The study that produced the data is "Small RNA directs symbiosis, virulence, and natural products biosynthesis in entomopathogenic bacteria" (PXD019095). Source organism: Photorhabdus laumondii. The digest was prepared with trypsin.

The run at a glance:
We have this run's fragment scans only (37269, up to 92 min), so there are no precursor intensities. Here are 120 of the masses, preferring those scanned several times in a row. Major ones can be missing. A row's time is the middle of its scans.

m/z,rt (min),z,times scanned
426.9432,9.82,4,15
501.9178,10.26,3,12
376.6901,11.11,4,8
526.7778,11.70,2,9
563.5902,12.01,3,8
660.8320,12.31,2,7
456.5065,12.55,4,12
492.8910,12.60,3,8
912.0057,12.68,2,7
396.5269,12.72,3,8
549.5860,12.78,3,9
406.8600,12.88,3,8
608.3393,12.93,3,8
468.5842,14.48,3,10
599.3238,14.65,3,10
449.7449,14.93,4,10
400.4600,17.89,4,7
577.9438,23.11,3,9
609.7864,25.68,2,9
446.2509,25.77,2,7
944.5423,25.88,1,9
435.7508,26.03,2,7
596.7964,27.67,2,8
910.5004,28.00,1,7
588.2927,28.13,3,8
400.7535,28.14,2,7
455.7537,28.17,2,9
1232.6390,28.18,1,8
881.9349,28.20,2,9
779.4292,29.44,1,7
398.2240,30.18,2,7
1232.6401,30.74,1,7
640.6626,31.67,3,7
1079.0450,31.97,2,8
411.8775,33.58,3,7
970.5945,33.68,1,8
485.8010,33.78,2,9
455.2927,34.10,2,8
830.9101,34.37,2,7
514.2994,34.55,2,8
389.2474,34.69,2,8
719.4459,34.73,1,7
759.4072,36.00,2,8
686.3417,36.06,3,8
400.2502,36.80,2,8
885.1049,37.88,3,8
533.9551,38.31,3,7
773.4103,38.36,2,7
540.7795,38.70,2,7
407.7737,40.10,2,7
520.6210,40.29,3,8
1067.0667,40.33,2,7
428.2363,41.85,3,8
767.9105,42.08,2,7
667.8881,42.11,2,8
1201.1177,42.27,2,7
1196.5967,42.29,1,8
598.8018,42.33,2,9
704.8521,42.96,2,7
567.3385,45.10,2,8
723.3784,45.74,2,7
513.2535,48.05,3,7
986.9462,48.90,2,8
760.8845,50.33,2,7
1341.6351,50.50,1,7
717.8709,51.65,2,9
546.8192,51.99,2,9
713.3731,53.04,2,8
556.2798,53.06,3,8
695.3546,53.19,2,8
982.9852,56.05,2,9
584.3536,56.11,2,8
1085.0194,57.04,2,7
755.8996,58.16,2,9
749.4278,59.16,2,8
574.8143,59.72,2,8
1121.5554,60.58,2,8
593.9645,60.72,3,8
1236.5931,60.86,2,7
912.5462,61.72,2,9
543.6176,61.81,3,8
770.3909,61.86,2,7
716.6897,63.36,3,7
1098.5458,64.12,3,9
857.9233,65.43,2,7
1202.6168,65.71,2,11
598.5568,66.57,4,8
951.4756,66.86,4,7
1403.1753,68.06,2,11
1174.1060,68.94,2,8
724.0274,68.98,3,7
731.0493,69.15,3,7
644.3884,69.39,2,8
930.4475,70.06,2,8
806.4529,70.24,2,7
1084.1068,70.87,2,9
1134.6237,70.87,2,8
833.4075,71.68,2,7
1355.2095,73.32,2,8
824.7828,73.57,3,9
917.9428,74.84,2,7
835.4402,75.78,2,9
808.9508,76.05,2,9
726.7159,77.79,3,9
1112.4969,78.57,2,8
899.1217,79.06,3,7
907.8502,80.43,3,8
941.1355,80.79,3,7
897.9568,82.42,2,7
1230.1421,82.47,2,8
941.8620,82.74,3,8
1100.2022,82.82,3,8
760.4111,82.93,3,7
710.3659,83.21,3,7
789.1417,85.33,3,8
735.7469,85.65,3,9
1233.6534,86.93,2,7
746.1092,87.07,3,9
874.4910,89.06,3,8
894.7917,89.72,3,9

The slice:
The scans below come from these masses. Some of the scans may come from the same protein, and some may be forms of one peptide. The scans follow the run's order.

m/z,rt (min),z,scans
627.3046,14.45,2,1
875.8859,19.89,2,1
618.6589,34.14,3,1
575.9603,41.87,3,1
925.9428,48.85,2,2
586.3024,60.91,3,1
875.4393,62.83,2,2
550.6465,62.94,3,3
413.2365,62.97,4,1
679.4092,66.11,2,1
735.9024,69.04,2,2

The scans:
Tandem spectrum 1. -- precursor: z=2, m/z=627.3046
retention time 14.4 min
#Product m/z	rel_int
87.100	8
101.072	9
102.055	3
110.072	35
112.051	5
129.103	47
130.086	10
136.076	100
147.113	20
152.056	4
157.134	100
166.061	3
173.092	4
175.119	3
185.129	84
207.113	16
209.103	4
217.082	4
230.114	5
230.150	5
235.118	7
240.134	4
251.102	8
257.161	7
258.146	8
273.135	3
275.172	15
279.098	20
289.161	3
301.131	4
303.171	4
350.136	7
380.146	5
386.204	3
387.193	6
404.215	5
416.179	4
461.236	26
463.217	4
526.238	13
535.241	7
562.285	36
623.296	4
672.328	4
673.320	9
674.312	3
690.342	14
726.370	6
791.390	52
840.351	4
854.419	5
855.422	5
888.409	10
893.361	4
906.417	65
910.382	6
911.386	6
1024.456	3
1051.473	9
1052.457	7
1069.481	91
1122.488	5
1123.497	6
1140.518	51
Peptide candidates:
- IAYDTQTGEQK (prob. 0.99)
Protein: Tail fiber assembly protein (GPY51_16920, A0A6L9JMA9)
Fragment annotation:
m/z 101.072: immonium Q
m/z 102.055: immonium E
m/z 129.103: y1-H2O
m/z 130.086: y1-NH3
m/z 136.076: immonium Y
m/z 147.113: y1
m/z 157.134: a2
m/z 185.129: b2
m/z 217.082: int DT
m/z 230.114: int TQ
m/z 251.102: int YD-CO
m/z 257.161: y2-H2O
m/z 258.146: y2-NH3
m/z 273.135: y5-NH3^2+
m/z 275.172: y2
m/z 279.098: int YD
m/z 350.136: int AYD
m/z 380.146: int YDT
m/z 386.204: y3-H2O
m/z 404.215: y3
m/z 416.179: int QTGE
m/z 461.236: y4
m/z 463.217: b4
m/z 526.238: y9-H2O^2+
m/z 535.241: y9^2+
m/z 562.285: y5
m/z 672.328: y6-H2O
m/z 673.320: y6-NH3
m/z 674.312: b6-H2O
m/z 690.342: y6
m/z 791.390: y7
m/z 888.409: y8-H2O
m/z 906.417: y8
m/z 1051.473: y9-H2O
m/z 1052.457: y9-NH3
m/z 1069.481: y9
m/z 1123.497: y10-NH3
m/z 1140.518: y10
Further peaks fit a co-eluting peptide: EC[+57.0215]VNHGAAAIQVSNHGGR, 3+, precursor 626.30. Ions: y1 175.119, y3 289.161, y7 726.370, y8 854.419, b9 910.382

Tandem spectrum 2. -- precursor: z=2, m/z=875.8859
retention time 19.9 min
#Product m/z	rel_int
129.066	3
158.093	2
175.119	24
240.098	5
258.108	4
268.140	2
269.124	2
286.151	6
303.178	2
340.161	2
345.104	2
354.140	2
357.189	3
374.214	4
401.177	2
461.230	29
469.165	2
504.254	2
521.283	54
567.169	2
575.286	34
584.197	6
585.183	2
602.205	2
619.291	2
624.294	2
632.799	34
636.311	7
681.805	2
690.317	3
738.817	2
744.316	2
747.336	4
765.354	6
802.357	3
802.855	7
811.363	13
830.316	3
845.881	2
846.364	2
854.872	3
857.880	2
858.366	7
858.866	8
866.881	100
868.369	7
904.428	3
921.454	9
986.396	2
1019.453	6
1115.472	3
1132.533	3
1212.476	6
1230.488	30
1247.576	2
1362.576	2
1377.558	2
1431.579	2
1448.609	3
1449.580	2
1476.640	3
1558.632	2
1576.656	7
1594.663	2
Peptide candidates:
- EQNDDIDREDFAQR (prob. 0.99)
Protein: Recombination-associated protein RdgC (rdgC, Q7N0G0)
Fragment annotation:
m/z 158.093: y1-NH3
m/z 175.119: y1
m/z 240.098: b2-H2O
m/z 258.108: b2
m/z 286.151: y2-NH3
m/z 303.178: y2
m/z 345.104: int NDD
m/z 354.140: b3-H2O
m/z 357.189: y3-NH3
m/z 374.214: y3
m/z 401.177: int DRE
m/z 461.230: y7^2+
m/z 469.165: b4-H2O
m/z 504.254: y4-NH3
m/z 521.283: y4
m/z 575.286: y9^2+
m/z 584.197: b5-H2O
m/z 585.183: b5-NH3
m/z 602.205: b5
m/z 632.799: y10^2+
m/z 636.311: y5
m/z 681.805: y11-NH3^2+
m/z 690.317: y11^2+
m/z 738.817: y12-NH3^2+
m/z 747.336: y12^2+
m/z 765.354: y6
m/z 802.357: y13-H2O^2+
m/z 802.855: y13-NH3^2+
m/z 811.363: y13^2+
m/z 830.316: b7
m/z 866.881: p-H2O^2+
m/z 904.428: y7-NH3
m/z 921.454: y7
m/z 1019.453: y8-NH3
m/z 1132.533: y9-NH3
m/z 1212.476: b10-H2O
m/z 1230.488: b10
m/z 1247.576: y10-NH3
m/z 1377.558: b11
m/z 1431.579: b12-NH3
m/z 1476.640: y12-NH3
m/z 1558.632: b13-H2O
m/z 1576.656: b13

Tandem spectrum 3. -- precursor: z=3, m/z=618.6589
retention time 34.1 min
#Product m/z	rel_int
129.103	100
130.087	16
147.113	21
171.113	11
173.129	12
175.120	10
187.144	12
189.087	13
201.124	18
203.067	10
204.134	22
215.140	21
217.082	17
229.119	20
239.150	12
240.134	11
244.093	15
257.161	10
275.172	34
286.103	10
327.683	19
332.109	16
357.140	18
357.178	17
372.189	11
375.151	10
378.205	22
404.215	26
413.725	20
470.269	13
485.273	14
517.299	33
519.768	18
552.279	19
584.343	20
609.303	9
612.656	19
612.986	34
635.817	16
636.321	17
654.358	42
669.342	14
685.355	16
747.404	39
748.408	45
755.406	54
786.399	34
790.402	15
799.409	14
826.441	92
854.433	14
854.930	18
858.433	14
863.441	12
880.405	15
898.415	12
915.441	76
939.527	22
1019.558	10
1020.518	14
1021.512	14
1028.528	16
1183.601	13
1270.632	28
Peptide candidates:
- KQDLVSDEIATHIEAGK (prob. 0.99)
Protein: Recombination-associated protein RdgC (rdgC, Q7N0G0)
Fragment annotation:
m/z 129.103: y1-H2O
m/z 130.087: y1-NH3
m/z 147.113: y1
m/z 201.124: int DL-CO
m/z 203.067: int SD
m/z 204.134: y2
m/z 229.119: int DL
m/z 239.150: b2-H2O
m/z 240.134: b2-NH3
m/z 244.093: int QD
m/z 257.161: b2
m/z 275.172: y3
m/z 327.683: y6^2+
m/z 332.109: int SDE
m/z 357.178: int QDL
m/z 372.189: b3
m/z 378.205: y7^2+
m/z 404.215: y4
m/z 413.725: y8^2+
m/z 470.269: y9^2+
m/z 485.273: b4
m/z 517.299: y5
m/z 584.343: b5
m/z 612.656: p-H2O^3+
m/z 612.986: p-NH3^3+
m/z 635.817: y12^2+
m/z 636.321: y12^2+ isotope
m/z 654.358: y6
m/z 669.342: b12^2+
m/z 685.355: y13^2+
m/z 755.406: y7
m/z 786.399: b7
m/z 790.402: b14^2+
m/z 799.409: y15^2+
m/z 826.441: y8
m/z 854.433: b16^2+
m/z 854.930: y16-NH3^2+
m/z 863.441: y16^2+
m/z 898.415: b8-NH3
m/z 915.441: b8
m/z 939.527: y9
m/z 1028.528: b9
m/z 1183.601: y11
m/z 1270.632: y12

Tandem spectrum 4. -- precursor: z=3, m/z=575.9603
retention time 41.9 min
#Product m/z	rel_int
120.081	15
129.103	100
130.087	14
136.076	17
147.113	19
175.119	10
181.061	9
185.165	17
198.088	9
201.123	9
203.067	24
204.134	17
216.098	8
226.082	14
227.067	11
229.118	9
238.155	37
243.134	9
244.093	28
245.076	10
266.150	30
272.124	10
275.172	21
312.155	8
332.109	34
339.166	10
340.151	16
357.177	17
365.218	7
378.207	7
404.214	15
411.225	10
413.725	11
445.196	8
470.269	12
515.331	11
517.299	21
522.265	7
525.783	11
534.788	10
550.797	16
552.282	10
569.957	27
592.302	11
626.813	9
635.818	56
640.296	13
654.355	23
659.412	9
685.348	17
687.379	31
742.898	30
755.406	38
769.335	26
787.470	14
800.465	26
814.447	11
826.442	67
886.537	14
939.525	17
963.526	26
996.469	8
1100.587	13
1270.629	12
Against scan 3, this peptide measures about 128.10 Da lighter. The peaks in common include that scan's y7^2+, y8, y8^2+, y9, y9^2+, y12, y12^2+ and y13^2+. Shifted by that mass: scan 3's b3 to 244.093 (b2 here), b4 to 357.177 (b3 here).
Peptide candidates:
- QDLVSDEIATHIEAGK (prob. 0.99)
Protein: Recombination-associated protein RdgC (rdgC, Q7N0G0)
Fragment annotation:
m/z 129.103: y1-H2O
m/z 130.087: y1-NH3
m/z 147.113: y1
m/z 201.123: int DL-CO
m/z 203.067: int SD
m/z 204.134: y2
m/z 216.098: a2
m/z 226.082: b2-H2O
m/z 227.067: b2-NH3
m/z 229.118: int DL
m/z 243.134: int EI
m/z 244.093: b2
m/z 245.076: int DE
m/z 275.172: y3
m/z 332.109: int SDE
m/z 339.166: b3-H2O
m/z 340.151: b3-NH3
m/z 357.177: b3
m/z 378.207: y7^2+
m/z 404.214: y4
m/z 413.725: y8^2+
m/z 445.196: int SDEI
m/z 470.269: y9^2+
m/z 517.299: y5
m/z 525.783: y10-H2O^2+
m/z 534.788: y10^2+
m/z 569.957: p-H2O^3+
m/z 592.302: y11^2+
m/z 626.813: y12-H2O^2+
m/z 635.818: y12^2+
m/z 640.296: b6-H2O
m/z 654.355: y6
m/z 685.348: y13^2+
m/z 755.406: y7
m/z 769.335: b7-H2O
m/z 826.442: y8
m/z 939.525: y9
m/z 1270.629: y12

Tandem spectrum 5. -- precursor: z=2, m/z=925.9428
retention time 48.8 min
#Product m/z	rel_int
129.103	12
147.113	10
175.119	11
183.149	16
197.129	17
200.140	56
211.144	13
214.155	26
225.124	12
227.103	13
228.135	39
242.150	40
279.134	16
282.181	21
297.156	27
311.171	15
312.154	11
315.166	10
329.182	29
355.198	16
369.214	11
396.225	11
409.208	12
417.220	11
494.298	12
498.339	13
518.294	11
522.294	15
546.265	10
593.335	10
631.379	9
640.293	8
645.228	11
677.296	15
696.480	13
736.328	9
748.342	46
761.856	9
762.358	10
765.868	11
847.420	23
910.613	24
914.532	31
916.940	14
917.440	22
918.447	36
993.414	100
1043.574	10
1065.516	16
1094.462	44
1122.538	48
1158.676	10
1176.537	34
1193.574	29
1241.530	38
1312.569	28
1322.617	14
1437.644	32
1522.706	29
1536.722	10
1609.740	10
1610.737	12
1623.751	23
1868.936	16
Peptide candidates:
- QLSPLAFTPC[+57.0215]GSQDMAK (prob. 0.99)
Protein: Recombination-associated protein RdgC (rdgC, Q7N0G0)
Fragment annotation:
m/z 129.103: y1-H2O
m/z 147.113: y1
m/z 200.140: y2-H2O
m/z 214.155: a2
m/z 225.124: b2-NH3
m/z 242.150: b2
m/z 282.181: int PLA
m/z 311.171: b3-H2O
m/z 312.154: b3-NH3
m/z 329.182: b3
m/z 369.214: int SPLA
m/z 409.208: b4-NH3
m/z 522.294: b5-NH3
m/z 593.335: b6-NH3
m/z 645.228: int PC[+57.0215]GSQD
m/z 736.328: y7
m/z 761.856: y14^2+
m/z 762.358: y14^2+ isotope
m/z 916.940: p-H2O^2+
m/z 917.440: p-H2O^2+ isotope
m/z 993.414: y9
m/z 1094.462: y10
m/z 1241.530: y11
m/z 1312.569: y12
m/z 1522.706: y14
m/z 1609.740: y15
m/z 1610.737: y15 isotope
Further peaks fit a co-eluting peptide: NISVDEAGFAVAMENQR, 2+, precursor 925.94. Ions: y1 175.119, b2 228.135, b3 315.166, y3 417.220, y4 546.265, y5 677.296, y6 748.342, y7 847.420, y8 918.447, y9 1065.516, y10 1122.538, y11 1193.574, y12 1322.617, y13 1437.644, y14 1536.722, y15 1623.751

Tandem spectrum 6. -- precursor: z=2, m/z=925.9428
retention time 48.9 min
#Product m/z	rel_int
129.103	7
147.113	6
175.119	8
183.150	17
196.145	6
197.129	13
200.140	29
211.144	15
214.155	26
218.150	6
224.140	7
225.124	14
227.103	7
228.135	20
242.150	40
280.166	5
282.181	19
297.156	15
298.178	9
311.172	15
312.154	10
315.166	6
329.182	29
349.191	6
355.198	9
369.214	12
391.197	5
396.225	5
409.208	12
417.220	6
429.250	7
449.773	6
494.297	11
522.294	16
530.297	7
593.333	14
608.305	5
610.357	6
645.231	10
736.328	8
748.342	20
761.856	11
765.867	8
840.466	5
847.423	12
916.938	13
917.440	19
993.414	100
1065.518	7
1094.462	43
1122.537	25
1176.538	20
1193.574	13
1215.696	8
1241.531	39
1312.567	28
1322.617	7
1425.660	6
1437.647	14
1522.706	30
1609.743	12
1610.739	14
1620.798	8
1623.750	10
Same precursor as scan 5 and at about the same time. The peaks in common include that scan's y7, y9, y10, y11, y12, y14, y14^2+ and y15.
Peptide candidates:
- QLSPLAFTPC[+57.0215]GSQDMAK (prob. 0.99)
Protein: Recombination-associated protein RdgC (rdgC, Q7N0G0)
Fragment annotation:
m/z 129.103: y1-H2O
m/z 147.113: y1
m/z 183.150: int PL-CO
m/z 200.140: y2-H2O
m/z 211.144: int PL
m/z 214.155: a2
m/z 218.150: y2
m/z 224.140: b2-H2O
m/z 225.124: b2-NH3
m/z 242.150: b2
m/z 280.166: int LSP-H2O
m/z 282.181: int PLA
m/z 298.178: int LSP
m/z 311.172: b3-H2O
m/z 312.154: b3-NH3
m/z 329.182: b3
m/z 349.191: y3
m/z 369.214: int SPLA
m/z 409.208: b4-NH3
m/z 417.220: int AFTP
m/z 429.250: int PLAF
m/z 522.294: b5-NH3
m/z 530.297: int PLAFT
m/z 593.333: b6-NH3
m/z 610.357: b6
m/z 645.231: int PC[+57.0215]GSQD
m/z 736.328: y7
m/z 761.856: y14^2+
m/z 840.466: b8-H2O
m/z 916.938: p-H2O^2+
m/z 917.440: p-H2O^2+ isotope
m/z 993.414: y9
m/z 1094.462: y10
m/z 1241.531: y11
m/z 1312.567: y12
m/z 1425.660: y13
m/z 1522.706: y14
m/z 1609.743: y15
m/z 1610.739: y15 isotope

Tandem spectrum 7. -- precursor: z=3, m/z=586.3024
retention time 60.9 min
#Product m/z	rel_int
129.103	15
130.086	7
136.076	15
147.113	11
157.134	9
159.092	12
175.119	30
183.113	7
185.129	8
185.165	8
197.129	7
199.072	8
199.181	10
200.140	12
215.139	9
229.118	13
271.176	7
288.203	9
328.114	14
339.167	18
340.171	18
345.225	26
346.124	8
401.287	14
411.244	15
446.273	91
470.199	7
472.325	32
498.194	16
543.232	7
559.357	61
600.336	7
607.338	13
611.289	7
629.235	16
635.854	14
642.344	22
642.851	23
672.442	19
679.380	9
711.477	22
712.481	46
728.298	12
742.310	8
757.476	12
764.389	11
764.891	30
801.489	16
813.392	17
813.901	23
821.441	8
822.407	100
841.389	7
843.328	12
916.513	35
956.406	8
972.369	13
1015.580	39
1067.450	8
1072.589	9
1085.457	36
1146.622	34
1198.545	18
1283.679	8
Peptide candidates: no reliable match

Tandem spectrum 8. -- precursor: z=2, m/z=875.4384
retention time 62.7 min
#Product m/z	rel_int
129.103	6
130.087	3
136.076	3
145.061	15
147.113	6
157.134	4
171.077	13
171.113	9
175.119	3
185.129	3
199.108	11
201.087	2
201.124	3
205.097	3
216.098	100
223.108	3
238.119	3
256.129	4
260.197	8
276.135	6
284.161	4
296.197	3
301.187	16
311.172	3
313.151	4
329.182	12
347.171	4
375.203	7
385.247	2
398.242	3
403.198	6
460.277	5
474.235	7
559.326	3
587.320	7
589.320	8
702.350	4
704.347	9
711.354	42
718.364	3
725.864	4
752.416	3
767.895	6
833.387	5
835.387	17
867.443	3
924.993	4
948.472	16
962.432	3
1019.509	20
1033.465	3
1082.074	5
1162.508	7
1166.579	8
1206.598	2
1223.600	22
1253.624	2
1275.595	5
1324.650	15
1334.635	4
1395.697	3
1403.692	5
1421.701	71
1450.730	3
Peptide candidates:
- SGALPTGFALMDEAELK (prob. 0.99)
Protein: Recombination-associated protein RdgC (rdgC, Q7N0G0)
Fragment annotation:
m/z 129.103: y1-H2O
m/z 130.087: y1-NH3
m/z 145.061: b2
m/z 147.113: y1
m/z 157.134: int AL-CO
m/z 171.113: int PT-CO
m/z 185.129: int AL
m/z 199.108: int PT
m/z 201.087: int EA
m/z 205.097: int GF
m/z 216.098: b3
m/z 238.119: int PTG-H2O
m/z 256.129: int PTG
m/z 260.197: y2
m/z 276.135: int GFA
m/z 301.187: a4
m/z 311.172: b4-H2O
m/z 329.182: b4
m/z 403.198: int PTGF
m/z 460.277: y4
m/z 474.235: int PTGFA
m/z 587.320: int PTGFAL
m/z 589.320: y5
m/z 702.350: y13-H2O^2+
m/z 704.347: y6
m/z 711.354: y13^2+
m/z 767.895: y14^2+
m/z 835.387: y7
m/z 948.472: y8
m/z 1019.509: y9
m/z 1166.579: y10
m/z 1223.600: y11
m/z 1324.650: y12
m/z 1403.692: y13-H2O
m/z 1421.701: y13

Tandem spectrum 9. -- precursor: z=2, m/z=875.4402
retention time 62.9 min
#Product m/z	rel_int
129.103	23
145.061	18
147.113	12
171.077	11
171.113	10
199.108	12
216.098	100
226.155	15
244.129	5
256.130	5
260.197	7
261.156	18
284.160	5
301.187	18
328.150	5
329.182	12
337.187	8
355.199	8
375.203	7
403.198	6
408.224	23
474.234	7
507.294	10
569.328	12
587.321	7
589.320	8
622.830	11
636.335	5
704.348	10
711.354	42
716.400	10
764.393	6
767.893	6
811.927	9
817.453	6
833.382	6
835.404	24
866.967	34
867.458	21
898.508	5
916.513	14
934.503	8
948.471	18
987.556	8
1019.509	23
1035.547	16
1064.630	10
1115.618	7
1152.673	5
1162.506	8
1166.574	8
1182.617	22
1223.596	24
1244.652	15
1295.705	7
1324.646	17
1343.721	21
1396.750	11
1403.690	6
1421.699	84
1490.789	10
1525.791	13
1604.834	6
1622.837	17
The same precursor as scan 8 and at about the same time. Recurring here: that scan's y8, y9, y10, y11, y12, y13, y13^2+ and y14^2+.
Peptide candidates:
- SGALPTGFALMDEAELK (prob. 0.99)
Protein: Recombination-associated protein RdgC (rdgC, Q7N0G0)
Fragment annotation:
m/z 129.103: y1-H2O
m/z 145.061: b2
m/z 147.113: y1
m/z 171.113: int PT-CO
m/z 199.108: int PT
m/z 216.098: b3
m/z 256.130: int PTG
m/z 260.197: y2
m/z 301.187: a4
m/z 329.182: b4
m/z 403.198: int PTGF
m/z 408.224: b5-H2O
m/z 474.234: int PTGFA
m/z 587.321: int PTGFAL
m/z 589.320: y5
m/z 704.348: y6
m/z 711.354: y13^2+
m/z 767.893: y14^2+
m/z 948.471: y8
m/z 1019.509: y9
m/z 1166.574: y10
m/z 1223.596: y11
m/z 1324.646: y12
m/z 1403.690: y13-H2O
m/z 1421.699: y13
Further peaks fit a co-eluting peptide: KPETLFTVAQEVFNK, 2+, precursor 875.97. Ions: b2 226.155, y2 261.156, b3 355.199, y4 507.294, b5 569.328, y5 636.335, b6 716.400, y6 764.393, b7 817.453, b8 916.513, y8 934.503, b9 987.556, y9 1035.547, b10 1115.618, y10 1182.617, b11 1244.652, y11 1295.705, b12 1343.721, y12 1396.750, b13 1490.789, y13 1525.791, b14 1604.834, y14 1622.837

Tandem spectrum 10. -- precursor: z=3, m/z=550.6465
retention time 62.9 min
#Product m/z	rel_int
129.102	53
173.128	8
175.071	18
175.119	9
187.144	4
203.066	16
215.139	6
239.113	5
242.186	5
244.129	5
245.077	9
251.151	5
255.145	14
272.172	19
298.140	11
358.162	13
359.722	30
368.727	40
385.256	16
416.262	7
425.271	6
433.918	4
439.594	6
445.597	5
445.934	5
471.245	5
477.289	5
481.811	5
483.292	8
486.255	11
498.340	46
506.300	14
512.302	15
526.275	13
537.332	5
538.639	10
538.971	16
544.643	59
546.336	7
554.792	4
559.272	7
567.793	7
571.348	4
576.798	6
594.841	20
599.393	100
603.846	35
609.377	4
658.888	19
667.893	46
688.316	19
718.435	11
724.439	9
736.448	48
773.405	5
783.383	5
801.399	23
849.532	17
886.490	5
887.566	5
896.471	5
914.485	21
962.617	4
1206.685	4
Peptide candidates:
- DSLKDEILHTLLPR (prob. 0.99)
Protein: Recombination-associated protein RdgC (rdgC, Q7N0G0)
Fragment annotation:
m/z 175.071: a2
m/z 175.119: y1
m/z 187.144: int TL-CO
m/z 203.066: b2
m/z 215.139: int TL
m/z 239.113: int HT
m/z 242.186: int LK
m/z 244.129: int KD
m/z 245.077: int DE
m/z 251.151: int LH
m/z 255.145: y2-NH3
m/z 272.172: y2
m/z 298.140: b3-H2O
m/z 358.162: int DEI
m/z 359.722: y6-H2O^2+
m/z 368.727: y6^2+
m/z 385.256: y3
m/z 416.262: y7-H2O^2+
m/z 425.271: y7^2+
m/z 445.597: y11^3+
m/z 445.934: y11^3+ isotope
m/z 471.245: int DEIL
m/z 481.811: y8^2+
m/z 483.292: y12^3+
m/z 486.255: int LKDE
m/z 498.340: y4
m/z 512.302: y13^3+
m/z 526.275: b9^2+
m/z 537.332: y9-H2O^2+
m/z 544.643: p-H2O^3+
m/z 546.336: y9^2+
m/z 559.272: b5
m/z 567.793: b10-H2O^2+
m/z 576.798: b10^2+
m/z 594.841: y10-H2O^2+
m/z 599.393: y5
m/z 603.846: y10^2+
m/z 658.888: y11-H2O^2+
m/z 667.893: y11^2+
m/z 688.316: b6
m/z 718.435: y6-H2O
m/z 724.439: y12^2+
m/z 736.448: y6
m/z 773.405: a7
m/z 783.383: b7-H2O
m/z 801.399: b7
m/z 849.532: y7
m/z 886.490: a8
m/z 896.471: b8-H2O
m/z 914.485: b8
m/z 962.617: y8
m/z 1206.685: y10

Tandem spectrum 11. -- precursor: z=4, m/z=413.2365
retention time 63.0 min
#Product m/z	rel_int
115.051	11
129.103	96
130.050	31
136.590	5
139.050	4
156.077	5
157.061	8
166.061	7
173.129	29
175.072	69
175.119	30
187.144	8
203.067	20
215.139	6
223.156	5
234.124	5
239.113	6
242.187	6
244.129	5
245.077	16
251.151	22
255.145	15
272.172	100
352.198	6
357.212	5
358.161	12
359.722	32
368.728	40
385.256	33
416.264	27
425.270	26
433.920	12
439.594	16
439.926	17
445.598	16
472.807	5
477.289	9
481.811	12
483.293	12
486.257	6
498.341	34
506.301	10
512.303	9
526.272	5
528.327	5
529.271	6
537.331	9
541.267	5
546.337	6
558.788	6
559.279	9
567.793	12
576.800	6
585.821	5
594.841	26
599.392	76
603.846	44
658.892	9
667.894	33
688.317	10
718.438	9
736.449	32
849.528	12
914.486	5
The same neutral mass as scan 10, at another charge and at about the same time. Recurring here: that scan's y7^2+, y8^2+, y9^2+, y10^2+, y11^2+, y11^3+, y12^3+ and y13^3+.
Peptide candidates:
- DSLKDEILHTLLPR (prob. 0.99)
Protein: Recombination-associated protein RdgC (rdgC, Q7N0G0)
Fragment annotation:
m/z 136.590: y2^2+
m/z 175.072: a2
m/z 175.119: y1
m/z 187.144: int TL-CO
m/z 203.067: b2
m/z 215.139: int TL
m/z 223.156: int LH-CO
m/z 239.113: int HT
m/z 242.187: int LK
m/z 244.129: int KD
m/z 245.077: int DE
m/z 251.151: int LH
m/z 255.145: y2-NH3
m/z 272.172: y2
m/z 352.198: int LHT
m/z 357.212: int LKD
m/z 358.161: int DEI
m/z 359.722: y6-H2O^2+
m/z 368.728: y6^2+
m/z 385.256: y3
m/z 416.264: y7-H2O^2+
m/z 425.270: y7^2+
m/z 445.598: y11^3+
m/z 472.807: y8-H2O^2+
m/z 481.811: y8^2+
m/z 483.293: y12^3+
m/z 486.257: int LKDE
m/z 498.341: y4
m/z 512.303: y13^3+
m/z 526.272: b9^2+
m/z 537.331: y9-H2O^2+
m/z 541.267: b5-H2O
m/z 546.337: y9^2+
m/z 567.793: b10-H2O^2+
m/z 576.800: b10^2+
m/z 594.841: y10-H2O^2+
m/z 599.392: y5
m/z 603.846: y10^2+
m/z 658.892: y11-H2O^2+
m/z 667.894: y11^2+
m/z 688.317: b6
m/z 718.438: y6-H2O
m/z 736.449: y6
m/z 849.528: y7
m/z 914.486: b8

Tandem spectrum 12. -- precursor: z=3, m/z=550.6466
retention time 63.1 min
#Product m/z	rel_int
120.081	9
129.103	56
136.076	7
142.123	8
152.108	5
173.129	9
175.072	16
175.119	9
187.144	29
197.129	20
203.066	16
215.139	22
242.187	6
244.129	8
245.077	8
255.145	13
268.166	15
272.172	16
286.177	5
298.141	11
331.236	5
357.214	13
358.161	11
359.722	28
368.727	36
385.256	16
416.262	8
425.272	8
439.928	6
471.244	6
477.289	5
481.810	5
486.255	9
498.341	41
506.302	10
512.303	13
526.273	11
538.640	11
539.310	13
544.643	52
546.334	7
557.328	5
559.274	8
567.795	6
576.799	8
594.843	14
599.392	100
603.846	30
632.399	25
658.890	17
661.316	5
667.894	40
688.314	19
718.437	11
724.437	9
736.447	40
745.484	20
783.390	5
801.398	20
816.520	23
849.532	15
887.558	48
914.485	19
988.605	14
The same precursor as scan 10 and at about the same time. The peaks in common include scan 10's y7, y7^2+, y8^2+, y9^2+, y10^2+, y11^2+, y12^2+ and y13^3+.
Peptide candidates:
- DSLKDEILHTLLPR (prob. 0.99)
Protein: Recombination-associated protein RdgC (rdgC, Q7N0G0)
Fragment annotation:
m/z 175.072: a2
m/z 175.119: y1
m/z 187.144: int TL-CO
m/z 197.129: int TL-H2O
m/z 203.066: b2
m/z 215.139: int TL
m/z 242.187: int LK
m/z 244.129: int KD
m/z 245.077: int DE
m/z 255.145: y2-NH3
m/z 272.172: y2
m/z 298.141: b3-H2O
m/z 357.214: int LKD
m/z 358.161: int DEI
m/z 359.722: y6-H2O^2+
m/z 368.727: y6^2+
m/z 385.256: y3
m/z 416.262: y7-H2O^2+
m/z 425.272: y7^2+
m/z 471.244: int DEIL
m/z 481.810: y8^2+
m/z 486.255: int LKDE
m/z 498.341: y4
m/z 512.303: y13^3+
m/z 526.273: b9^2+
m/z 544.643: p-H2O^3+
m/z 546.334: y9^2+
m/z 559.274: b5
m/z 567.795: b10-H2O^2+
m/z 576.799: b10^2+
m/z 594.843: y10-H2O^2+
m/z 599.392: y5
m/z 603.846: y10^2+
m/z 658.890: y11-H2O^2+
m/z 667.894: y11^2+
m/z 688.314: b6
m/z 718.437: y6-H2O
m/z 724.437: y12^2+
m/z 736.447: y6
m/z 783.390: b7-H2O
m/z 801.398: b7
m/z 849.532: y7
m/z 914.485: b8

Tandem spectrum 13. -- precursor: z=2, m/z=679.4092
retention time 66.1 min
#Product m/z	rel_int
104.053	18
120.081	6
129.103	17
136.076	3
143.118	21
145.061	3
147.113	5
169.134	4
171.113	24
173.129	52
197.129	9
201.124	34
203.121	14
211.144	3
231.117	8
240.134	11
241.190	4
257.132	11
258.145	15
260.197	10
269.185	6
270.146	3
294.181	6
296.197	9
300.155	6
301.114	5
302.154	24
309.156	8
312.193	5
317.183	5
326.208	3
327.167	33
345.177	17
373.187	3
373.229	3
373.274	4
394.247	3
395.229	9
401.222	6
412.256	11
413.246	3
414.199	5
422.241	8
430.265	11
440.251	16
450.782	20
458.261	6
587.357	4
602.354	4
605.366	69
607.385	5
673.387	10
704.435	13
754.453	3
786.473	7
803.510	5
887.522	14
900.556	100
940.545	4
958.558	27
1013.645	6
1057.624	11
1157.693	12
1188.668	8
Peptide candidates:
- SLGSLPVVPLTFK (prob. 0.99)
Protein: Recombination-associated protein RdgC (rdgC, Q7N0G0)
Fragment annotation:
m/z 120.081: immonium F
m/z 129.103: y1-H2O
m/z 143.118: int LG-CO
m/z 145.061: int GS
m/z 147.113: y1
m/z 169.134: int PV-CO
m/z 171.113: int LG
m/z 173.129: a2
m/z 197.129: int PV
m/z 201.124: b2
m/z 211.144: int LP
m/z 240.134: b3-H2O
m/z 258.145: b3
m/z 294.181: y2
m/z 296.197: int PVV
m/z 312.193: int PLT
m/z 317.183: a4
m/z 327.167: b4-H2O
m/z 345.177: b4
m/z 395.229: y3
m/z 430.265: a5
m/z 440.251: b5-H2O
m/z 450.782: y8^2+
m/z 458.261: b5
m/z 587.357: y5-H2O
m/z 605.366: y5
m/z 607.385: int PVVPLT
m/z 704.435: y6
m/z 786.473: y7-NH3
m/z 803.510: y7
m/z 900.556: y8
m/z 1013.645: y9
m/z 1157.693: y11

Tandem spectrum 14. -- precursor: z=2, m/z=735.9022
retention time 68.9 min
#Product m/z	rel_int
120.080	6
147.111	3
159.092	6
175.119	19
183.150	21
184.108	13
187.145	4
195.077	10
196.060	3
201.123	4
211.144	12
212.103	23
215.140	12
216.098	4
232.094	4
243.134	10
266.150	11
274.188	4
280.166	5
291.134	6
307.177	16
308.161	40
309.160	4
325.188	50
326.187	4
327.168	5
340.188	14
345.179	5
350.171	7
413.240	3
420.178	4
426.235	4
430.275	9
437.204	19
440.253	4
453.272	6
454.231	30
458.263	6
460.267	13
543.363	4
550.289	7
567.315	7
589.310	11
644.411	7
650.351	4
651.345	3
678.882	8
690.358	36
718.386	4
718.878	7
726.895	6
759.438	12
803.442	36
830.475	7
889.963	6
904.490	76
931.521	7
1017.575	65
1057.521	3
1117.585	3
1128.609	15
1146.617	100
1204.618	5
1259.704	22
Peptide candidates:
- NPIELTLTEWVR (prob. 0.99)
Protein: Recombination-associated protein RdgC (rdgC, Q7N0G0)
Fragment annotation:
m/z 159.092: immonium W
m/z 175.119: y1
m/z 183.150: int PI-CO
m/z 184.108: a2
m/z 187.145: int LT-CO
m/z 195.077: b2-NH3
m/z 211.144: int PI
m/z 212.103: b2
m/z 215.140: int LT
m/z 243.134: int IE
m/z 274.188: y2
m/z 307.177: b3-H2O
m/z 308.161: b3-NH3
m/z 309.160: b3-NH3 isotope
m/z 325.188: b3
m/z 326.187: b3 isotope
m/z 340.188: int PIE
m/z 426.235: a4
m/z 437.204: b4-NH3
m/z 453.272: int PIEL
m/z 454.231: b4
m/z 460.267: y3
m/z 550.289: b5-NH3
m/z 567.315: b5
m/z 589.310: y4
m/z 650.351: b6-H2O
m/z 651.345: b6-H2O isotope
m/z 678.882: y11^2+
m/z 690.358: y5
m/z 726.895: p-H2O^2+
m/z 803.442: y6
m/z 904.490: y7
m/z 1017.575: y8
m/z 1128.609: y9-H2O
m/z 1146.617: y9
m/z 1259.704: y10

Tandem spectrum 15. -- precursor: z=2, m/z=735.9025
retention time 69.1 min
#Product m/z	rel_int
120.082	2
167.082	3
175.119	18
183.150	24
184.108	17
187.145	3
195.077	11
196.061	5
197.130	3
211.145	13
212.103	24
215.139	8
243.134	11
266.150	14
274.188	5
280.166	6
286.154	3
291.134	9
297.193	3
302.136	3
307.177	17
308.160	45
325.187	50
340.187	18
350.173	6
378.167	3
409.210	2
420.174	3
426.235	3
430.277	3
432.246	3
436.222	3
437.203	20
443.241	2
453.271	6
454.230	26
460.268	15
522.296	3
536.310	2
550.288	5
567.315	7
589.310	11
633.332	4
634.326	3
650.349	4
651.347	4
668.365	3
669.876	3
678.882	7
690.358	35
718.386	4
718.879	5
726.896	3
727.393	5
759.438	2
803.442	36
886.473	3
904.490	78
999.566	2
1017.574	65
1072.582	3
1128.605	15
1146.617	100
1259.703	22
Same precursor as scan 14 and at about the same time. Recurring here: that scan's y4, y5, y6, y7, y8, y9, y10 and y11^2+.
Peptide candidates:
- NPIELTLTEWVR (prob. 0.99)
Protein: Recombination-associated protein RdgC (rdgC, Q7N0G0)
Fragment annotation:
m/z 175.119: y1
m/z 183.150: int PI-CO
m/z 184.108: a2
m/z 187.145: int LT-CO
m/z 195.077: b2-NH3
m/z 197.130: int LT-H2O
m/z 211.145: int PI
m/z 212.103: b2
m/z 215.139: int LT
m/z 243.134: int IE
m/z 274.188: y2
m/z 286.154: int WV
m/z 297.193: a3
m/z 307.177: b3-H2O
m/z 308.160: b3-NH3
m/z 325.187: b3
m/z 340.187: int PIE
m/z 426.235: a4
m/z 436.222: b4-H2O
m/z 437.203: b4-NH3
m/z 443.241: y3-NH3
m/z 453.271: int PIEL
m/z 454.230: b4
m/z 460.268: y3
m/z 550.288: b5-NH3
m/z 567.315: b5
m/z 589.310: y4
m/z 650.349: b6-H2O
m/z 668.365: b6
m/z 669.876: y11-H2O^2+
m/z 678.882: y11^2+
m/z 690.358: y5
m/z 726.896: p-H2O^2+
m/z 727.393: p-NH3^2+
m/z 803.442: y6
m/z 886.473: y7-H2O
m/z 904.490: y7
m/z 999.566: y8-H2O
m/z 1017.574: y8
m/z 1128.605: y9-H2O
m/z 1146.617: y9
m/z 1259.703: y10

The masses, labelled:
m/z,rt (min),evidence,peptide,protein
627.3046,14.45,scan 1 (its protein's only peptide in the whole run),IAYDTQTGEQK,Tail fiber assembly protein (A0A6L9JMA9) (rests on one peptide)
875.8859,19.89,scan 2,EQNDDIDREDFAQR,rdgC
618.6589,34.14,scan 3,KQDLVSDEIATHIEAGK,rdgC
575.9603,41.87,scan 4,QDLVSDEIATHIEAGK,rdgC
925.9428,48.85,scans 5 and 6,QLSPLAFTPC[+57.0215]GSQDMAK,rdgC
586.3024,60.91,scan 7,unlabelled,-
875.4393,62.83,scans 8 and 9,SGALPTGFALMDEAELK,rdgC
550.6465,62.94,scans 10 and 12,DSLKDEILHTLLPR,rdgC
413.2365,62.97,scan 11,DSLKDEILHTLLPR,rdgC
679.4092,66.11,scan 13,SLGSLPVVPLTFK,rdgC
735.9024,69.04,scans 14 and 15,NPIELTLTEWVR,rdgC

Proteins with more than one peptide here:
- Scans 2, 3, 4, 5, 6, 8, 9, 10, 11, 12, 13, 14 and 15: 8 peptides of Recombination-associated protein RdgC (rdgC, Q7N0G0). These scans cover residues 26-42, 105-118, 157-198, 211-227 and 261-274 of its 303 residues.